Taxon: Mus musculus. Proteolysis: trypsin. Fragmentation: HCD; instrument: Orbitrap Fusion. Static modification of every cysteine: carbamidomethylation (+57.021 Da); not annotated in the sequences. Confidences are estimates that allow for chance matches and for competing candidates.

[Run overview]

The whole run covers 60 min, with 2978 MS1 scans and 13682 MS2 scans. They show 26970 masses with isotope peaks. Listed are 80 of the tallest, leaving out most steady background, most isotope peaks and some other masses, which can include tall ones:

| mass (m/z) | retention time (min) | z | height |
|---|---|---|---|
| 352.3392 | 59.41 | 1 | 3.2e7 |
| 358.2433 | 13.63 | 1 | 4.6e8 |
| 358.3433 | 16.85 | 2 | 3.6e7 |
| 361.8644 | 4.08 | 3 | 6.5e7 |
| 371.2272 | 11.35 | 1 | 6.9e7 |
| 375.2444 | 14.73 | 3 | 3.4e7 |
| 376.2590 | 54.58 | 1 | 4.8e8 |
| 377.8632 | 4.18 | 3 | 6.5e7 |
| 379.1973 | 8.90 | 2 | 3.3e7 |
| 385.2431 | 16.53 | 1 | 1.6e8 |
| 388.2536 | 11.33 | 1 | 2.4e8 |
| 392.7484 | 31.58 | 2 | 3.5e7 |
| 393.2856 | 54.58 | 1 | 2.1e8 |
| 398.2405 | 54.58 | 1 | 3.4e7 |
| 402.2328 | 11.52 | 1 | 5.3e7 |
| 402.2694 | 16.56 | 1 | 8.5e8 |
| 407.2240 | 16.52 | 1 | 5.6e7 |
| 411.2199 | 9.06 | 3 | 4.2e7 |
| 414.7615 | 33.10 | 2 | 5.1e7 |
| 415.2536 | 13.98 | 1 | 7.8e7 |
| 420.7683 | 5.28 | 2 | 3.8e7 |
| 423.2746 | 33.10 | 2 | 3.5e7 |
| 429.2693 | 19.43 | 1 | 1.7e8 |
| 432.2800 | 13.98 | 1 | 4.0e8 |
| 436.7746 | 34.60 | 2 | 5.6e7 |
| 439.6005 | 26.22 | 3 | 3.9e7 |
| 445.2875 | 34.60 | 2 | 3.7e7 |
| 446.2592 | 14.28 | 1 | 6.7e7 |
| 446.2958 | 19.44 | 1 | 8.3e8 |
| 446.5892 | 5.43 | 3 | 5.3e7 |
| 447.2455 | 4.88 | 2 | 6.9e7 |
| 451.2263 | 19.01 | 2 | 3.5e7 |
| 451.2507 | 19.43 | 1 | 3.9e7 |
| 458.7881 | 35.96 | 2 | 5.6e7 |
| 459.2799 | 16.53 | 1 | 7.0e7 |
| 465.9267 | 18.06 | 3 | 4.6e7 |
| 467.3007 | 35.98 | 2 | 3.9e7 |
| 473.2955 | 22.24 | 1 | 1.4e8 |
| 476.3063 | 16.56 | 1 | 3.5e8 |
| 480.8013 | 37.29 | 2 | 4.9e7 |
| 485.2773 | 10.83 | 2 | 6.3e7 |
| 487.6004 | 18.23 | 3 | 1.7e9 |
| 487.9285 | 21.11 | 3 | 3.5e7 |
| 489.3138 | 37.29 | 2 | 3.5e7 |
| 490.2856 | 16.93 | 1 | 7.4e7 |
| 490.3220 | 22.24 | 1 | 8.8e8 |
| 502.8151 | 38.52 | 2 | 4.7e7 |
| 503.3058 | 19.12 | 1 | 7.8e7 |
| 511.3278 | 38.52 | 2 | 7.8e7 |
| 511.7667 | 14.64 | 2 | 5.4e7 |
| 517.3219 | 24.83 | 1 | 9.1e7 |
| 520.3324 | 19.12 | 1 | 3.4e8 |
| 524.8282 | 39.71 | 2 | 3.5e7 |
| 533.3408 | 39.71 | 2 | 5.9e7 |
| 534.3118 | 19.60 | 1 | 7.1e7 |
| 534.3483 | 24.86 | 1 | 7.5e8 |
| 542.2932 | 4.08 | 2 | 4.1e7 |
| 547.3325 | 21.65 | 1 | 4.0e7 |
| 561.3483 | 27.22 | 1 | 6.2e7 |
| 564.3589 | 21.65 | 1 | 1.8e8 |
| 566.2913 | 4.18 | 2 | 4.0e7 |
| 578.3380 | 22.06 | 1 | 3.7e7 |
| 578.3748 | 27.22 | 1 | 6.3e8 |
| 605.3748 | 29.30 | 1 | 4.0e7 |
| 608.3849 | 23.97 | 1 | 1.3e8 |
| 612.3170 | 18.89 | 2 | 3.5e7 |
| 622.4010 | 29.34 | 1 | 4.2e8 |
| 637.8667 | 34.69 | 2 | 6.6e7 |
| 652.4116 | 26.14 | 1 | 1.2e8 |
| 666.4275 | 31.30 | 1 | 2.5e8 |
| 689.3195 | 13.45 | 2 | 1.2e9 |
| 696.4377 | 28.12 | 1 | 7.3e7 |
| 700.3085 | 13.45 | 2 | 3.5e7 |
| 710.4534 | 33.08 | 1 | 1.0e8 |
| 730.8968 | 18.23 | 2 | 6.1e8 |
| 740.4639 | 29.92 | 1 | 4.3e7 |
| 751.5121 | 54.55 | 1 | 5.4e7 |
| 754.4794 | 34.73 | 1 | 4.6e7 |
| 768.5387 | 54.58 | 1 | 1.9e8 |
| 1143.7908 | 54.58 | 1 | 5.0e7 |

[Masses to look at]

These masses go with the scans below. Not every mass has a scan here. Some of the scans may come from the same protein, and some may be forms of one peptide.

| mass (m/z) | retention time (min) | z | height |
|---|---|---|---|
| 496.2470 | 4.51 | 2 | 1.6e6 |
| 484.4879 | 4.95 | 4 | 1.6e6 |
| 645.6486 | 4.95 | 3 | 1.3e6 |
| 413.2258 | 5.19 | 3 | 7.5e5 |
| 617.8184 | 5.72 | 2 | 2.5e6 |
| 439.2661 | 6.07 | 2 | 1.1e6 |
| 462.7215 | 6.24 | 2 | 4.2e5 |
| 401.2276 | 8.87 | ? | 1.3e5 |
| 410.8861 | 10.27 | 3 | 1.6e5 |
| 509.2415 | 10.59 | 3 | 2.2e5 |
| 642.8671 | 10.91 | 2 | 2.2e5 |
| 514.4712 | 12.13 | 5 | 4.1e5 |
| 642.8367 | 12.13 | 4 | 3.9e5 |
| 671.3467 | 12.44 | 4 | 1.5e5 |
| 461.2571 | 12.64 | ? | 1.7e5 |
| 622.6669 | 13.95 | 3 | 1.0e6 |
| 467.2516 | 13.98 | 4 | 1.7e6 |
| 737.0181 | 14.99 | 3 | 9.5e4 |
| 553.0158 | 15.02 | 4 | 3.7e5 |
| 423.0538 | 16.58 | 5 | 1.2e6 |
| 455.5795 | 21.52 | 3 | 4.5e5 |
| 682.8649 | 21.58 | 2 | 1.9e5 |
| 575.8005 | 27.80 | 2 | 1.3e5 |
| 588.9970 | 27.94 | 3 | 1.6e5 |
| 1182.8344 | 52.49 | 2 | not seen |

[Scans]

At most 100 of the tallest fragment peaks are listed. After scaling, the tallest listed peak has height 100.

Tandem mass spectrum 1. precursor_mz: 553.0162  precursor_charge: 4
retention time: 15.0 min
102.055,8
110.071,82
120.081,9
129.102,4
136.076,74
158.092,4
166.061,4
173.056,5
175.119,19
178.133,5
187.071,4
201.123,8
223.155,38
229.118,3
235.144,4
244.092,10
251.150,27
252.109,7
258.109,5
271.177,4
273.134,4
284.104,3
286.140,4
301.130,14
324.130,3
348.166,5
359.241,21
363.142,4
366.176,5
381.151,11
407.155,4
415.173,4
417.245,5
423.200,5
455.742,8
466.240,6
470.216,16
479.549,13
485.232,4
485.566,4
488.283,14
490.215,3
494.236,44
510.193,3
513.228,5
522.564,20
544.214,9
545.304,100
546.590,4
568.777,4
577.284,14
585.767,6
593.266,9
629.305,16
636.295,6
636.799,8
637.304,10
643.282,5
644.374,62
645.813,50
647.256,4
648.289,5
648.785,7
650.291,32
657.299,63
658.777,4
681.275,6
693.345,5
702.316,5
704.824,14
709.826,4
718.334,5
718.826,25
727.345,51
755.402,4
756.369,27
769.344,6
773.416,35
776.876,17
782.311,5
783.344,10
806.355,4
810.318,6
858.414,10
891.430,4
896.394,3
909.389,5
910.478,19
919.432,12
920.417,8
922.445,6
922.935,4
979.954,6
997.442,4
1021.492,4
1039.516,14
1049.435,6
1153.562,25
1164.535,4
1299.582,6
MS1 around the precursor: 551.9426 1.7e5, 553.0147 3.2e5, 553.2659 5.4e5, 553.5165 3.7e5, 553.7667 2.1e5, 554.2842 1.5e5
Matched peaks:
175.12 y1 +R
359.24 y3 +AI
488.28 y4 +E
545.30 y5 +G
644.37 y6 +V
773.42 y7 +E
910.48 y8 +H
455.74 y8++
1039.52 y9 +E
1153.56 y10 +N
577.28 y10++
645.81 y11++ +H
727.35 y12++ +Y
485.23 y12+++
776.88 y13++ +V
858.41 y14++ +Y
922.45 y16++ +GA
979.95 y17++ +D
251.15 b2 +HI
366.18 b3 +D
423.20 b4 +G
494.24 b5 +A
657.30 b6 +Y
756.37 b7 +V
919.43 b8 +Y
585.77 b10++ +HN
1299.58 b11 +E
650.29 b11++
718.83 b12++ +H
479.55 b12+++
783.34 b13++ +E
522.56 b13+++
158.09 y1-NH3
271.18 y2-NH3
755.40 y7-H2O
637.30 y11-NH3++
718.33 y12-H2O++
348.17 b3-H2O
223.16 a2
466.24 a5
629.31 a6
173.06 int. DG
187.07 int. GE
201.12 int. ID-CO
229.12 int. ID
244.09 int. NE
252.11 int. HN
258.11 int. GEA
273.13 int. YH-CO
286.14 int. IDG
301.13 int. YH
363.14 int. HNE-H2O
381.15 int. HNE
407.16 int. DGAY
415.17 int. YHN
510.19 int. NEHE
544.21 int. YHNE
102.06 Imm-E
110.07 Imm-H
136.08 Imm-Y
485.57 y12+++ 13C
Rank 1: HIDGAYVYHNEHEVGEAIR
Estimated probability: 99%
Other possibilities: n/a

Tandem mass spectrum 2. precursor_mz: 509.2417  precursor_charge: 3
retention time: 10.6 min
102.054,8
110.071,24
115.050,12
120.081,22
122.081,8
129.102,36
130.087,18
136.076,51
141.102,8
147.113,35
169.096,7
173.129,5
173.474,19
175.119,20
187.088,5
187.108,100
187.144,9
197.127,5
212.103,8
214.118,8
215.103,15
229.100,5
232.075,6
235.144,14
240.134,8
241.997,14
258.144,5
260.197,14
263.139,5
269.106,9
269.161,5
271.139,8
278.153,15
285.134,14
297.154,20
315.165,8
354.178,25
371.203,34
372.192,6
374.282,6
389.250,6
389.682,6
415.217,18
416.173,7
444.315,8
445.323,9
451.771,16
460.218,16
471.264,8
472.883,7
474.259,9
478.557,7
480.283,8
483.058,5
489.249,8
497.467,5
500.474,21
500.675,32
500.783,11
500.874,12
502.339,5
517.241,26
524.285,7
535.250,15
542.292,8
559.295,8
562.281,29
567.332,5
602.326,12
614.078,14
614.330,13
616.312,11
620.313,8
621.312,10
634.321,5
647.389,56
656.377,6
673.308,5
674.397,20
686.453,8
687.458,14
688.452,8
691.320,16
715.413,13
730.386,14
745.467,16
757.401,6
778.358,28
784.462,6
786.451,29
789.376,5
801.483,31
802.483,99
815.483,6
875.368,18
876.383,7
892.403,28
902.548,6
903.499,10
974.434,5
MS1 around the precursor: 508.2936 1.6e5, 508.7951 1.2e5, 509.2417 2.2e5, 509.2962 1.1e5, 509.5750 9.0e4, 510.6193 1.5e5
Matched peaks:
147.11 y1 +K
278.15 y2 +M
415.22 y3 +H
562.28 y4 +F
691.32 y5 +E
778.36 y6 +S
389.68 y6++
892.40 y7 +N
372.19 b2 +EK(+114.04)
535.25 b3 +Y
634.32 b4 +V
129.10 y1-H2O
130.09 y1-NH3
673.31 y5-H2O
875.37 y7-NH3
974.43 y8-NH3
354.18 b2-H2O
517.24 b3-H2O
616.31 b4-H2O
102.05 a1
416.17 int. FHM
110.07 Imm-H
120.08 Imm-F
136.08 Imm-Y
Rank 1: EK(+114.04)YVNSEFHMK
Estimated probability: 99%
Other possibilities: n/a

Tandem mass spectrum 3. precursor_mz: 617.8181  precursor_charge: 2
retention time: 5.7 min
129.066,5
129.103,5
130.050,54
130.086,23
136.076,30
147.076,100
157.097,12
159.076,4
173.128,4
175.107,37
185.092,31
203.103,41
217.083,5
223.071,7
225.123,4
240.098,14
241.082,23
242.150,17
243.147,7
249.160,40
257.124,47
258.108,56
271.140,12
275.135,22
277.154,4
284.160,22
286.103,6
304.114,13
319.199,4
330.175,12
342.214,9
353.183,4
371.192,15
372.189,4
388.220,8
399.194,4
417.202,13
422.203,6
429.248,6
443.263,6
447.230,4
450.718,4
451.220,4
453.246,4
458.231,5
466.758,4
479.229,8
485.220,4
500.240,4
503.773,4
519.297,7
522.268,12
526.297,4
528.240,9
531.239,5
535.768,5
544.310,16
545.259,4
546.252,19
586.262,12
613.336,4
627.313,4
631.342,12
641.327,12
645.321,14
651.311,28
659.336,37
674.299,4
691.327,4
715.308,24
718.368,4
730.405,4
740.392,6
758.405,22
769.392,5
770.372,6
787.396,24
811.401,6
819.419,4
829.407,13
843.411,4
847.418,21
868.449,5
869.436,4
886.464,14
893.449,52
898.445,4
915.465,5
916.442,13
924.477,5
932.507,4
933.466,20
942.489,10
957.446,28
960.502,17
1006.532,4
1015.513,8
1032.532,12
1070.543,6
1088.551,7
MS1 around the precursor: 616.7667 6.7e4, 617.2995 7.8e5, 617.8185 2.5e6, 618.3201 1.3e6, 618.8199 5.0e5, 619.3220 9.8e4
Matched peaks:
147.08 y1 +Q
275.14 y2 +Q
388.22 y3 +L
691.33 y6 +SSE
933.47 y7 +K(+114.04)
1032.53 y8 +V
203.10 b2 +TT
544.31 b4 +VK(+114.04)
631.34 b5 +S
718.37 b6 +S
847.42 b7 +E
960.50 b8 +L
1088.55 b9 +Q
129.07 y1-H2O
130.05 y1-NH3
257.12 y2-H2O
258.11 y2-NH3
371.19 y3-NH3
500.24 y4-NH3
674.30 y6-NH3
916.44 y7-NH3
458.23 y7-H2O++
1015.51 y8-NH3
185.09 b2-H2O
284.16 b3-H2O
526.30 b4-H2O
613.34 b5-H2O
829.41 b7-H2O
942.49 b8-H2O
1070.54 b9-H2O
175.11 a2
819.42 a7
932.51 a8
217.08 int. SE
242.15 int. LQ
286.10 int. SSE-H2O
304.11 int. SSE
330.18 int. K(+114.04)S
342.21 int. VK(+114.04)
417.20 int. SSEL
429.25 int. VK(+114.04)S
443.26 int. TVK(+114.04)
546.25 int. K(+114.04)SSE
Rank 1: TTVK(+114.04)SSELQQ
Estimated probability: 99%
Other possibilities: n/a

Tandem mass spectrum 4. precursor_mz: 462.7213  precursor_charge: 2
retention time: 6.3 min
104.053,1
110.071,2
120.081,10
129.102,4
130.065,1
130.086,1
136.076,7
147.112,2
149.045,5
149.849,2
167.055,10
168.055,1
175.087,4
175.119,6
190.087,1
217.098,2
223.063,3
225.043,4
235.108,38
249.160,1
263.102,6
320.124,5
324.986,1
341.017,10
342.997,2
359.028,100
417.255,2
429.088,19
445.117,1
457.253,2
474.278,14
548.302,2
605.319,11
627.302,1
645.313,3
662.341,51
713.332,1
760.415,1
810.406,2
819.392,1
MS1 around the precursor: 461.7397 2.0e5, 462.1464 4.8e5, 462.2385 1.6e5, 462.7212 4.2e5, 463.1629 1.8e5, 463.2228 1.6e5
Matched peaks:
175.12 y1 +R
417.26 y2 +K(+114.04)
474.28 y3 +G
605.32 y4 +M
662.34 y5 +G
263.10 b2 +DF
320.12 b3 +G
457.25 y3-NH3
645.31 y5-NH3
235.11 a2
104.05 Imm-M
120.08 Imm-F
Rank 1: DFGMGK(+114.04)R
Estimated probability: 99%
Other possibilities: n/a

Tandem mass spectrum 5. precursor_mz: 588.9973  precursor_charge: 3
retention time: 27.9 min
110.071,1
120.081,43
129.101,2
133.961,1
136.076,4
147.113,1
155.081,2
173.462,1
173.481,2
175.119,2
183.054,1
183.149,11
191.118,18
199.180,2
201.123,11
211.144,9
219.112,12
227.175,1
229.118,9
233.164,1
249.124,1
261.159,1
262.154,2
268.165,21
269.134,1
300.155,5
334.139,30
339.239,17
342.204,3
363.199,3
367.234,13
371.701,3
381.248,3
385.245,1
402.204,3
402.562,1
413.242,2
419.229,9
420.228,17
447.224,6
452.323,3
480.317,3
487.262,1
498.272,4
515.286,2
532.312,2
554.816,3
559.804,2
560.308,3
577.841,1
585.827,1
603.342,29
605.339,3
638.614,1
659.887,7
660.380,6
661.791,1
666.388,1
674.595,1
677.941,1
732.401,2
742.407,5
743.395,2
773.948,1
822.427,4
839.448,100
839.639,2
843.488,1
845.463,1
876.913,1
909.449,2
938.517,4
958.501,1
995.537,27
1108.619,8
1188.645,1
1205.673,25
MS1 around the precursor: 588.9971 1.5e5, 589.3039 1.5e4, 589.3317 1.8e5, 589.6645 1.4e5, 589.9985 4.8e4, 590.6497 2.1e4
Matched peaks:
175.12 y1 +R
262.15 y2 +S
363.20 y3 +T
605.34 y4 +K(+114.04)
371.70 y5++ +H
839.45 y6 +P
420.23 y6++
938.52 y7 +V
995.54 y8 +G
498.27 y8++
1108.62 y9 +L
554.82 y9++
1205.67 y10 +P
603.34 y10++
659.89 y11++ +L
773.95 y13++ +DI
219.11 b2 +FA
334.14 b3 +D
447.22 b4 +I
560.31 b5 +L
822.43 y6-NH3
1188.65 y10-NH3
191.12 a2
419.23 a4
532.31 a5
183.15 int. LP-CO
199.18 int. IL-CO
201.12 int. DI-CO
211.14 int. LP
227.18 int. IL
229.12 int. DI
268.17 int. PLG
300.16 int. ADI
342.20 int. DIL
367.23 int. PLGV
381.25 int. LPLG
413.24 int. ADIL
110.07 Imm-H
120.08 Imm-F
Rank 1: FADILPLGVPHK(+114.04)TSR
Estimated probability: 99%
Other possibilities: n/a

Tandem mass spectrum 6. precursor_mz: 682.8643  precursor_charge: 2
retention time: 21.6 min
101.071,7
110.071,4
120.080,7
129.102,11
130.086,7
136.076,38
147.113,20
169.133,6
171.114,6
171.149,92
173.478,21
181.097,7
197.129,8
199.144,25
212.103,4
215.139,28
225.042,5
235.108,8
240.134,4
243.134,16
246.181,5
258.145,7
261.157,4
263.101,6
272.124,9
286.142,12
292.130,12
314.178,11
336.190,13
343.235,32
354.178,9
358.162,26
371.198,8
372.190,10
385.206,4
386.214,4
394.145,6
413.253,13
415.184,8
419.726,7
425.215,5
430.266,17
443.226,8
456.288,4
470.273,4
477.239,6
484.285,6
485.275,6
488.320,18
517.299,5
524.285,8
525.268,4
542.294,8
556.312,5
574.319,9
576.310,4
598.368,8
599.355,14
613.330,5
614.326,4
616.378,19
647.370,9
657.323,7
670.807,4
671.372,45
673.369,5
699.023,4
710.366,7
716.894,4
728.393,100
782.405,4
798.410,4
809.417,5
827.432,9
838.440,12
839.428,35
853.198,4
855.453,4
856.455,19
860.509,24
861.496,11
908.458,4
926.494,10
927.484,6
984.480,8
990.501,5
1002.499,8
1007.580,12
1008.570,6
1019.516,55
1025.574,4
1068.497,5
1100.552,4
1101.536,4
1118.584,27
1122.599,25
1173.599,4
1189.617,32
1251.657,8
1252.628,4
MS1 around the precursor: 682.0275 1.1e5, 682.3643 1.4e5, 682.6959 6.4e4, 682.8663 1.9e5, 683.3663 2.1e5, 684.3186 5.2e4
Matched peaks:
147.11 y1 +K
246.18 y2 +V
488.32 y3 +K(+114.04)
616.38 y4 +Q
860.51 y6 +MI
1007.58 y7 +F
1122.60 y8 +D
1251.66 y9 +E
243.13 b2 +LE
358.16 b3 +D
129.10 y1-H2O
130.09 y1-NH3
598.37 y4-H2O
599.36 y4-NH3
1101.54 b8-H2O
215.14 a2
101.07 Imm-Q
120.08 Imm-F
Rank 1: LEDFMIQK(+114.04)VK
Estimated probability: 99%
Other possibilities: n/a

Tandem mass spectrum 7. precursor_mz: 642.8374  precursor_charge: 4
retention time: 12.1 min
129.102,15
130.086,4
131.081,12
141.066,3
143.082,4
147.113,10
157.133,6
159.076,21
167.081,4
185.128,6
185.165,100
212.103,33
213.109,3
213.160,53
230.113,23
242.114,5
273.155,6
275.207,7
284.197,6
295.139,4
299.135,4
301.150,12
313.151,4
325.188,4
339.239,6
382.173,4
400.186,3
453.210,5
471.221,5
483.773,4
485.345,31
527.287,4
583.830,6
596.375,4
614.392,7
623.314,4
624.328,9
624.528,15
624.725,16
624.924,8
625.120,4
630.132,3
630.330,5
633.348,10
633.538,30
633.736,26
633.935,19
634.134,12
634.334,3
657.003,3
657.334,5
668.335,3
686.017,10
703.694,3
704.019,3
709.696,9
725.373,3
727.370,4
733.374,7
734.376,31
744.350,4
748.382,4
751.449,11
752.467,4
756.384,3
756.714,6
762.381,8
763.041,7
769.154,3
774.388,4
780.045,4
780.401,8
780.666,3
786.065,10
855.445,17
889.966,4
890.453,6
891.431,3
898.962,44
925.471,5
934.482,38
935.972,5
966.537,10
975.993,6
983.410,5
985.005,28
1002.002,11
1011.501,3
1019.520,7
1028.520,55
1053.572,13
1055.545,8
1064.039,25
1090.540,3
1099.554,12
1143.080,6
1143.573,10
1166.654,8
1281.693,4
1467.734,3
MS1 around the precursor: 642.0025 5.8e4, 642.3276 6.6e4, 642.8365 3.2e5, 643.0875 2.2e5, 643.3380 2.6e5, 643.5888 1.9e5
Matched peaks:
147.11 y1 +K
275.21 y2 +K
485.35 y4 +PL
614.39 y5 +E
751.45 y6 +H
966.54 y8 +SQ
483.77 y8++
1053.57 y9 +S
527.29 y9++
1166.65 y10 +L
583.83 y10++
1281.69 y11 +D
1467.73 y13 +GE
734.38 y13++
855.45 y14++ +K(+114.04)
898.96 y15++ +S
934.48 y16++ +A
985.01 y17++ +T
657.00 y17+++
1028.52 y18++ +S
686.02 y18+++
1064.04 y19++ +A
709.70 y19+++
1099.55 y20++ +A
733.37 y20+++
1143.08 y21++ +S
762.38 y21+++
786.07 y22+++ +A
213.16 b2 +VL
284.20 b3 +A
129.10 y1-H2O
130.09 y1-NH3
596.38 y5-H2O
725.37 y13-H2O++
889.97 y15-H2O++
890.45 y15-NH3++
925.47 y16-H2O++
975.99 y17-H2O++
1019.52 y18-H2O++
1090.54 y20-H2O++
185.17 a2
131.08 int. AS-CO
141.07 int. AS-H2O
143.08 int. AA
157.13 int. LA-CO
159.08 int. AS
185.13 int. LA
212.10 int. ASA-H2O
230.11 int. ASA
301.15 int. ASAA
339.24 int. PLK
657.33 y17+++ 13C
1143.57 y21++ 13C
Rank 1: VLASAASTASK(+114.04)GEDLSSQHEPLKK
Estimated probability: 99%
Other possibilities: n/a

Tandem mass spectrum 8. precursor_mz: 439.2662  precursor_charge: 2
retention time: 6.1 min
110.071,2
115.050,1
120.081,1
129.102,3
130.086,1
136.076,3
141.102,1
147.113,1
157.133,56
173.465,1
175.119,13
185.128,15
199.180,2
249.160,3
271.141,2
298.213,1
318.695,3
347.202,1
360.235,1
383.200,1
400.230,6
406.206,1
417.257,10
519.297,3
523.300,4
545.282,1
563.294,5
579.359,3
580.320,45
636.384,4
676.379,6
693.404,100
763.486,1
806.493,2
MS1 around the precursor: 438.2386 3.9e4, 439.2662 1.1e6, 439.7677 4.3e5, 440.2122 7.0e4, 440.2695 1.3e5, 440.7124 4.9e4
Matched peaks:
175.12 y1 +R
417.26 y3 +KN
580.32 y4 +Y
693.40 y5 +I
347.20 y5++
185.13 b2 +IA
298.21 b3 +I
400.23 y3-NH3
563.29 y4-NH3
676.38 y5-NH3
157.13 a2
406.21 int. YKN
136.08 Imm-Y
Rank 1: IAIYKNR
Estimated probability: 95%
Other possibilities: n/a

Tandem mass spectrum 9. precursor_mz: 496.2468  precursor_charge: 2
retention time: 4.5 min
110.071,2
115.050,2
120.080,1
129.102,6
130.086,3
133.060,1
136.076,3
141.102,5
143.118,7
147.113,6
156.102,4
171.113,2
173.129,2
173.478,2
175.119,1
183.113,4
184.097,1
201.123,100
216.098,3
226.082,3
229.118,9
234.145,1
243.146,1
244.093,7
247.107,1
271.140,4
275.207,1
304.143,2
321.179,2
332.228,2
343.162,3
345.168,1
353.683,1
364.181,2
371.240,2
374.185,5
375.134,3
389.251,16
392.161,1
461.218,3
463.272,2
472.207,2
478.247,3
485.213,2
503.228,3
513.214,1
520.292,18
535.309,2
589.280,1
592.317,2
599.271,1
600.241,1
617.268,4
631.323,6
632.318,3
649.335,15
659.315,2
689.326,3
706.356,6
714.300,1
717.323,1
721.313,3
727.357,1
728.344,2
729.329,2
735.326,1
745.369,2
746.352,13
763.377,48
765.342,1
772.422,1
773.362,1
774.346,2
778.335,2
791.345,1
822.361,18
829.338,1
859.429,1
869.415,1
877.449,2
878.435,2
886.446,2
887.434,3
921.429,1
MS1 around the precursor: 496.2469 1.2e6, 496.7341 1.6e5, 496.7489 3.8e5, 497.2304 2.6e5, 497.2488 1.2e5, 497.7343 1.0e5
Matched peaks:
147.11 y1 +K
389.25 y2 +K(+114.04)
520.29 y3 +M
649.34 y4 +E
763.38 y5 +N
229.12 b2 +DI
343.16 b3 +N
472.21 b4 +E
129.10 y1-H2O
130.09 y1-NH3
371.24 y2-H2O
631.32 y4-H2O
745.37 y5-H2O
746.35 y5-NH3
859.43 y6-NH3
201.12 a2
216.10 int. NE-CO
226.08 int. NE-H2O
244.09 int. NE
374.19 int. MK(+114.04)
375.13 int. NEM
503.23 int. EMK(+114.04)
617.27 int. NEMK(+114.04)
Rank 1: DINEMK(+114.04)K
Estimated probability: 99%
Other possibilities: n/a

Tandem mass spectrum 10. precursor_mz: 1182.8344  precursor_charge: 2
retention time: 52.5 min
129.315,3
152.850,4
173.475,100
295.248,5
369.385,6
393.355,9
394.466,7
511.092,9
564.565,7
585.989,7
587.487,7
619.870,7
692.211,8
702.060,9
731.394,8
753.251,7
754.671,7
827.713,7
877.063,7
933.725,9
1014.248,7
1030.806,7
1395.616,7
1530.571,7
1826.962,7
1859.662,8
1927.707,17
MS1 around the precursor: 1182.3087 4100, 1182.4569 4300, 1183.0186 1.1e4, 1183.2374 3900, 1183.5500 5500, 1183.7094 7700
Matched peaks: no ion series assigned
Rank 1: none found

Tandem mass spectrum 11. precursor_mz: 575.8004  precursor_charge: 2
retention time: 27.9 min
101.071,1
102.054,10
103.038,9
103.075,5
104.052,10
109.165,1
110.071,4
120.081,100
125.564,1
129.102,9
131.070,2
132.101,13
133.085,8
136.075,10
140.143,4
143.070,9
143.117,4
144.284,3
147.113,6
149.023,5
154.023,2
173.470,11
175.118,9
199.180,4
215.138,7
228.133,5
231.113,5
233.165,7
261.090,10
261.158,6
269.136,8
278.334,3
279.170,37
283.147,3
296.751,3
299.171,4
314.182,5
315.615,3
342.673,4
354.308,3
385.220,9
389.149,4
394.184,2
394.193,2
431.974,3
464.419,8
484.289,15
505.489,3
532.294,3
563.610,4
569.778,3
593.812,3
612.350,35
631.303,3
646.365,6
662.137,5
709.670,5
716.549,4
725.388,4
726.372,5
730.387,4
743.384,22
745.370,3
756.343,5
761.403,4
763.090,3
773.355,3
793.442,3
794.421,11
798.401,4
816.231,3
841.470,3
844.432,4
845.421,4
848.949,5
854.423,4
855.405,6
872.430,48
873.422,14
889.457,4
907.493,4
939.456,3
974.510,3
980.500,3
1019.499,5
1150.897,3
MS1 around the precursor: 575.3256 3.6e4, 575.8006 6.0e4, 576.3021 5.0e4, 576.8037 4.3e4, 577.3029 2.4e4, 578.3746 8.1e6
Matched peaks:
132.10 y1 +L
279.17 y2 +F
314.18 b2 +K(+114.04)A
385.22 b3 +A
484.29 b4 +V
612.35 b5 +Q
743.38 b6 +M
872.43 b7 +E
1019.50 b8 +F
261.16 y2-H2O
854.42 b7-H2O
855.41 b7-NH3
844.43 a7
228.13 int. VQ
261.09 int. ME
299.17 int. AVQ
389.15 int. QME
101.07 Imm-Q
102.05 Imm-E
104.05 Imm-M
120.08 Imm-F
Rank 1: K(+114.04)AAVQMEFL
Estimated probability: 99%
Other possibilities: n/a

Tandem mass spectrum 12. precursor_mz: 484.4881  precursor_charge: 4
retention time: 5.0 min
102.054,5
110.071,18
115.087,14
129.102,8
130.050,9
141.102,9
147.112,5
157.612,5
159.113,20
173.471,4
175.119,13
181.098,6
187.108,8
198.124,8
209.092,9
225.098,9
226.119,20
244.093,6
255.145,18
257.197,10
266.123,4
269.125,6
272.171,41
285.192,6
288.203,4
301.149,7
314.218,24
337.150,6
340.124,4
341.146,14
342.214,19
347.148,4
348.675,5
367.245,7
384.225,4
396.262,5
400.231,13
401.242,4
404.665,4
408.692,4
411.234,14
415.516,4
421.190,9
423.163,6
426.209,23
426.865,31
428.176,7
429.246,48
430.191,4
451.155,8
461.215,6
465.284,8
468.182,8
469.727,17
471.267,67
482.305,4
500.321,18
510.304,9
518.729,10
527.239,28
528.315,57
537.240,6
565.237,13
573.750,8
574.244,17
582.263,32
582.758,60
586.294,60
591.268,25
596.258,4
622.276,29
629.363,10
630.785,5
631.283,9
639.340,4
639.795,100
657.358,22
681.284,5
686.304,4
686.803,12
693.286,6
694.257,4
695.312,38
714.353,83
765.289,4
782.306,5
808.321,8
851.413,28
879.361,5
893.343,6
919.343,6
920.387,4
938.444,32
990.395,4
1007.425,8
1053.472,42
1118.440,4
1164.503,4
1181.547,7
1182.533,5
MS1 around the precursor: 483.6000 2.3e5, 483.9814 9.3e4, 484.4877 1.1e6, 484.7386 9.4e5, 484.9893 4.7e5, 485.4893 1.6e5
Matched peaks:
175.12 y1 +R
272.17 y2 +P
400.23 y3 +Q
471.27 y4 +A
586.29 y5 +D
714.35 y6 +Q
851.41 y7 +H
426.21 y7++
938.44 y8 +S
469.73 y8++
1053.47 y9 +D
527.24 y9++
591.27 y10++ +Q
639.80 y11++ +P
426.87 y11+++
342.21 b2 +K(+114.04)V
429.25 b3 +S
528.32 b4 +V
657.36 b5 +E
255.15 y2-NH3
348.68 y6-H2O++
461.22 y8-NH3++
518.73 y9-NH3++
1164.50 y10-NH3
582.26 y10-H2O++
582.76 y10-NH3++
630.79 y11-H2O++
631.28 y11-NH3++
695.31 y12-H2O++
411.23 b3-H2O
510.30 b4-H2O
639.34 b5-H2O
314.22 a2
500.32 a4
629.36 a5
159.11 int. VS-CO
187.11 int. VS
198.12 int. PQ-CO
225.10 int. SH
226.12 int. PQ
244.09 int. QD
266.12 int. HQ
340.12 int. DSH
341.15 int. PQD
428.18 int. PQDS
468.18 int. QDSH
565.24 int. PQDSH
102.05 Imm-E
110.07 Imm-H
Rank 1: K(+114.04)VSVEPQDSHQDAQPR
Estimated probability: 99%
Other possibilities: n/a

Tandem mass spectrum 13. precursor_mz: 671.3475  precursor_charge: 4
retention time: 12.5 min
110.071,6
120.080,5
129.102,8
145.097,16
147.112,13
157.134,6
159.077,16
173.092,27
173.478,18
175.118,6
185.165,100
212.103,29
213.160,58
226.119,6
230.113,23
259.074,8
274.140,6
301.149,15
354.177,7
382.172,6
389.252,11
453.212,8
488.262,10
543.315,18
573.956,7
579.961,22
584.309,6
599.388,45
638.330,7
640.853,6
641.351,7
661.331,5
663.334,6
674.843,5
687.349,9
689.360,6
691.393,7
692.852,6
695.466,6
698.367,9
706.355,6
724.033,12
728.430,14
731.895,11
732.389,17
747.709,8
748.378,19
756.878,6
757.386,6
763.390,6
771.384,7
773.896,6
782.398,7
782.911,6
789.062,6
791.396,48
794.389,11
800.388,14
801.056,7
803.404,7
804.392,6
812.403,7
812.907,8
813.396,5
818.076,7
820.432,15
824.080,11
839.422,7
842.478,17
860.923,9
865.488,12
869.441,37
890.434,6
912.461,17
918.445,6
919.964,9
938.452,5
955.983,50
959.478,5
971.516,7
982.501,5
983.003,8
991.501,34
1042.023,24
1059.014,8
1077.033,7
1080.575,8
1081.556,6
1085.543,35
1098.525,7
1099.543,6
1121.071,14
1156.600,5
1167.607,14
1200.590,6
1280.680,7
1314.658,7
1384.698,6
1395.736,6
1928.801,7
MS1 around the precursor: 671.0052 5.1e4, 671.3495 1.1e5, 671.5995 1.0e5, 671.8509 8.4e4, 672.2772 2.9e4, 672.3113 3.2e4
Against scan 7, the neutral mass is about 114.04 Da heavier. Shared peaks include scan 7's b2 and y1. Moved by the same mass: that scan's y2 to 389.25, y4 to 599.39, y5 to 728.43, y6 to 865.49, y8 to 1080.58.
Matched peaks:
147.11 y1 +K
389.25 y2 +K(+114.04)
599.39 y4 +PL
728.43 y5 +E
865.49 y6 +H
1080.58 y8 +SQ
1167.61 y9 +S
584.31 y9++
1280.68 y10 +L
640.85 y10++
1395.74 y11 +D
698.37 y11++
791.40 y13++ +GE
912.46 y14++ +K(+114.04)
955.98 y15++ +S
991.50 y16++ +A
661.33 y16+++
1042.02 y17++ +T
1085.54 y18++ +S
724.03 y18+++
1121.07 y19++ +A
747.71 y19+++
1156.60 y20++ +A
771.38 y20+++
800.39 y21+++ +S
824.08 y22+++ +A
213.16 b2 +VL
129.10 y1-H2O
689.36 y11-H2O++
782.40 y13-H2O++
982.50 y16-H2O++
983.00 y16-NH3++
1077.03 y18-NH3++
692.85 b14-H2O++
185.17 a2
145.10 int. TA-CO
159.08 int. AS
173.09 int. TA
212.10 int. ASA-H2O
230.11 int. ASA
301.15 int. ASAA
110.07 Imm-H
641.35 y10++ 13C
Rank 1: VLASAASTASK(+114.04)GEDLSSQHEPLK(+114.04)K
Estimated probability: 90%
Other possibilities: n/a

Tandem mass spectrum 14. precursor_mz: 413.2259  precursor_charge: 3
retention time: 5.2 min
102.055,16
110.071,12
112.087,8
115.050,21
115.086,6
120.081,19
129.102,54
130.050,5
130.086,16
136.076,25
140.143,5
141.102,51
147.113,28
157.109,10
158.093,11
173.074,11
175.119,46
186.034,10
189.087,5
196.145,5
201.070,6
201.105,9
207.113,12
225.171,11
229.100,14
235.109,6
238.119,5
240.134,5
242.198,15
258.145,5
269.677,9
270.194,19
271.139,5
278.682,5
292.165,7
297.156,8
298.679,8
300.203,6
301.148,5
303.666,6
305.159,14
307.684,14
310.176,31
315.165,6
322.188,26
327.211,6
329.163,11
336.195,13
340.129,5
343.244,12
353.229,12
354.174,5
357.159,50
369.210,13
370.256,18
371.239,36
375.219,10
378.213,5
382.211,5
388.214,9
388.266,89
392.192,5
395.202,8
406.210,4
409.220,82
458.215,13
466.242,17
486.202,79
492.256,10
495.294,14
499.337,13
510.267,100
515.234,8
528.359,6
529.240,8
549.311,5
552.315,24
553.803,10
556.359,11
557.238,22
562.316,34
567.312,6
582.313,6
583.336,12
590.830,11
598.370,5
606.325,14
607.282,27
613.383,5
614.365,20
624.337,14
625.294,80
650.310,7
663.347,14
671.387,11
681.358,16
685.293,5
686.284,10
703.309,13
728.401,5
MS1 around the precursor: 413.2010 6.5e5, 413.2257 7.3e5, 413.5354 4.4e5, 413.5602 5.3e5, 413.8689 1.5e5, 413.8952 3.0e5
Matched peaks:
175.12 y1 +R
322.19 y2 +F
409.22 y3 +S
510.27 y4 +T
625.29 y5 +D
270.19 b2 +RI
371.24 b3 +T
613.38 b4 +K(+114.04)
728.40 b5 +D
157.11 y1-H2O
158.09 y1-NH3
305.16 y2-NH3
392.19 y3-NH3
492.26 y4-H2O
607.28 y5-H2O
353.23 b3-H2O
298.68 b4-NH3++
242.20 a2
343.24 a3
112.09 Imm-R-NH3
120.08 Imm-F
Rank 1: RITK(+114.04)DTSFR
Estimated probability: 99%
Other possibilities: n/a

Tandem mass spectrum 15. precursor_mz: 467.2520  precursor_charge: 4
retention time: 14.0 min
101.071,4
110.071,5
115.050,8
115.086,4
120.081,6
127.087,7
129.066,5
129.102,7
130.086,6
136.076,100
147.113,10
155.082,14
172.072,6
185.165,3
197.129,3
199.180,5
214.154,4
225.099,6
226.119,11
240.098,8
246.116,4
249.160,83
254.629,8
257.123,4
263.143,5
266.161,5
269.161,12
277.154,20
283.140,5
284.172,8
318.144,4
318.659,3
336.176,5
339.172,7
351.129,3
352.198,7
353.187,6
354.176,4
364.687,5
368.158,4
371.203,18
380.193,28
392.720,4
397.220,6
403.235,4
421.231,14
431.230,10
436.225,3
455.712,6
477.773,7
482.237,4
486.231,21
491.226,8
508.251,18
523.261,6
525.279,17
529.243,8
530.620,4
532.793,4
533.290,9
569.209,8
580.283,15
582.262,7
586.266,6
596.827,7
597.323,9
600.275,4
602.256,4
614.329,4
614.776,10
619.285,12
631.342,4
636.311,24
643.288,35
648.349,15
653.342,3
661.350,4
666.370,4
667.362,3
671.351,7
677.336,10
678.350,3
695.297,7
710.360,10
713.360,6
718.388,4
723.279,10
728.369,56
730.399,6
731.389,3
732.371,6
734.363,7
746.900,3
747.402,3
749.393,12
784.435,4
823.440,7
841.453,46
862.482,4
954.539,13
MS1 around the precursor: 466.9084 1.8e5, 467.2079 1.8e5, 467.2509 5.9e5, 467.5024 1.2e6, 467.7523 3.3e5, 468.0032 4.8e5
Matched peaks:
147.11 y1 +K
284.17 y2 +H
371.20 y3 +S
486.23 y4 +D
728.37 y5 +K(+114.04)
364.69 y5++
841.45 y6 +I
421.23 y6++
954.54 y7 +I
477.77 y7++
718.39 y11++
746.90 y12++ +G
530.62 y13+++ +P
277.15 b2 +YL
431.23 b4 +PG
129.10 y1-H2O
130.09 y1-NH3
266.16 y2-H2O
354.18 y3-NH3
710.36 y5-H2O
823.44 y6-H2O
532.79 y8-H2O++
533.29 y8-NH3++
596.83 y9-H2O++
597.32 y9-NH3++
661.35 y10-NH3++
249.16 a2
403.24 a4
127.09 int. PG-CO
155.08 int. PG
225.10 int. SH
226.12 int. PQ
257.12 int. QQ
283.14 int. GPQ
380.19 int. PGPQ
482.24 int. PQQQ
508.25 int. PGPQQ
582.26 int. K(+114.04)DSH
636.31 int. PGPQQQ
101.07 Imm-Q
110.07 Imm-H
136.08 Imm-Y
747.40 y12++ 13C
Rank 1: YLPGPQQQIIK(+114.04)DSHK
Estimated probability: 99%
Other possibilities: n/a

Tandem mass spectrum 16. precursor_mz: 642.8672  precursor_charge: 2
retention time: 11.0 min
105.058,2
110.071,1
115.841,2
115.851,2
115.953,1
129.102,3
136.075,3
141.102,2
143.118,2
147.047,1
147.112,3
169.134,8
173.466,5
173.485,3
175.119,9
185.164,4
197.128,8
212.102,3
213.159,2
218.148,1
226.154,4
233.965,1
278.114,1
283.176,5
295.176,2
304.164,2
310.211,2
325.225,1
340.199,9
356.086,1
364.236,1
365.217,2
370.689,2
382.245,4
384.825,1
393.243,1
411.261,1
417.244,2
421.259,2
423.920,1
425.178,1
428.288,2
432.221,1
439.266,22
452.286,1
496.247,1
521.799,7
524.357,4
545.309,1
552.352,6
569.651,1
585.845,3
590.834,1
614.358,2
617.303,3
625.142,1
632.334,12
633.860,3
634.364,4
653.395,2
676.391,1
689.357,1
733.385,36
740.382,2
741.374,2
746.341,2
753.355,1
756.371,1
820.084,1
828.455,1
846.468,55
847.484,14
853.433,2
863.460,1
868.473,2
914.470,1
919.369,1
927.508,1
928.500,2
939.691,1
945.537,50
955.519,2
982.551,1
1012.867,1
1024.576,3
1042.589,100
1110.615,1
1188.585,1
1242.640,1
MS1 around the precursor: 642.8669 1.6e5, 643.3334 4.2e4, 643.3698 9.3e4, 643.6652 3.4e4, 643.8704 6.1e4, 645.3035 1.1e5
Matched peaks:
175.12 y1 +R
304.16 y2 +E
417.24 y3 +L
545.31 y4 +Q
632.33 y5 +S
733.39 y6 +T
846.47 y7 +L
945.54 y8 +V
1042.59 y9 +P
521.80 y9++
340.20 b2 +K(+114.04)P
439.27 b3 +V
552.35 b4 +L
653.40 b5 +T
1110.62 b9
828.46 y7-H2O
1024.58 y9-H2O
421.26 b3-H2O
524.36 a4
633.86 parent-H2O++
169.13 int. PV-CO
185.16 int. VL-CO
197.13 int. PV
213.16 int. VL
310.21 int. PVL
411.26 int. PVLT
634.36 parent-H2O++ 13C
Rank 1: K(+114.04)PVLTSQLER
Estimated probability: 99%
Other possibilities: n/a

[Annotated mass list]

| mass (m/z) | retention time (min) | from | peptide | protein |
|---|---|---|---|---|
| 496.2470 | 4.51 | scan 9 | DINEMK(+114.04)K | Slc2a2 |
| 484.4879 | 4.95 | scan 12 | K(+114.04)VSVEPQDSHQDAQPR | Slco2b1 |
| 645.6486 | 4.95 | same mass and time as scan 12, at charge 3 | K(+114.04)VSVEPQDSHQDAQPR | Slco2b1 |
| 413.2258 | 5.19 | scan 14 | RITK(+114.04)DTSFR | Cyp2a12 |
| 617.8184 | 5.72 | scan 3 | TTVK(+114.04)SSELQQ | Slco2b1 |
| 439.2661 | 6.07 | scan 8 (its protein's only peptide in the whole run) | IAIYKNR | Ift122 (rests on one peptide) |
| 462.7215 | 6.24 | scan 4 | DFGMGK(+114.04)R | Cyp2a12 (or a close relative) |
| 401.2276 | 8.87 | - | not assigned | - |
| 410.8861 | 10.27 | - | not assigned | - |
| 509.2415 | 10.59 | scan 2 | EK(+114.04)YVNSEFHMK | Cyp2a12 |
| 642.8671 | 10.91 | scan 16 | K(+114.04)PVLTSQLER | Aldh16a1 |
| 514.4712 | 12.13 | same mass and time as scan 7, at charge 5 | VLASAASTASK(+114.04)GEDLSSQHEPLKK | Slco2b1 |
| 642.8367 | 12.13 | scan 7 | VLASAASTASK(+114.04)GEDLSSQHEPLKK | Slco2b1 |
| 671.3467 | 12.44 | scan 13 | VLASAASTASK(+114.04)GEDLSSQHEPLK(+114.04)K | Slco2b1 |
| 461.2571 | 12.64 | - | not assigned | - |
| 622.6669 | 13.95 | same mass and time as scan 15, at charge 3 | YLPGPQQQIIK(+114.04)DSHK | Cyp2a12 |
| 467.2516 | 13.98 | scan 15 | YLPGPQQQIIK(+114.04)DSHK | Cyp2a12 |
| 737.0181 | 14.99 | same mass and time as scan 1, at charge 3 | HIDGAYVYHNEHEVGEAIR | Akr1d1 |
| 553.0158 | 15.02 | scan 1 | HIDGAYVYHNEHEVGEAIR | Akr1d1 |
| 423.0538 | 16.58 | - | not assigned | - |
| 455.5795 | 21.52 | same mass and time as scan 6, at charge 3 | LEDFMIQK(+114.04)VK | Cyp2a12 |
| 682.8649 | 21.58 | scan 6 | LEDFMIQK(+114.04)VK | Cyp2a12 |
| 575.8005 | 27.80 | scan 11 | K(+114.04)AAVQMEFL | Slc2a2 |
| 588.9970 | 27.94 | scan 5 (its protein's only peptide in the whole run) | FADILPLGVPHK(+114.04)TSR | Cyp2d22 (rests on one peptide) |
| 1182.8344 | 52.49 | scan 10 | not assigned | - |

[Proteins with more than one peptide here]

- Scans 2, 4, 6, 14 and 15: 5 peptides of Cytochrome P450 2A12 (Cyp2a12, P56593). These scans cover residues 136-142, 228-252, 277-287 and 371-379 of its 492 residues. 1 of the peptides could also come from a close relative.
- Scans 3, 7, 12 and 13: 3 peptides of Solute carrier organic anion transporter family member 2B1 (Slco2b1, Q8BXB6). These scans cover residues 19-34, 306-329 and 673-682 of its 683 residues.
- Scans 9 and 11: 2 peptides of Solute carrier family 2, facilitated glucose transporter member 2 (Slc2a2, P14246). These scans cover residues 271-277 and 509-517 of its 523 residues.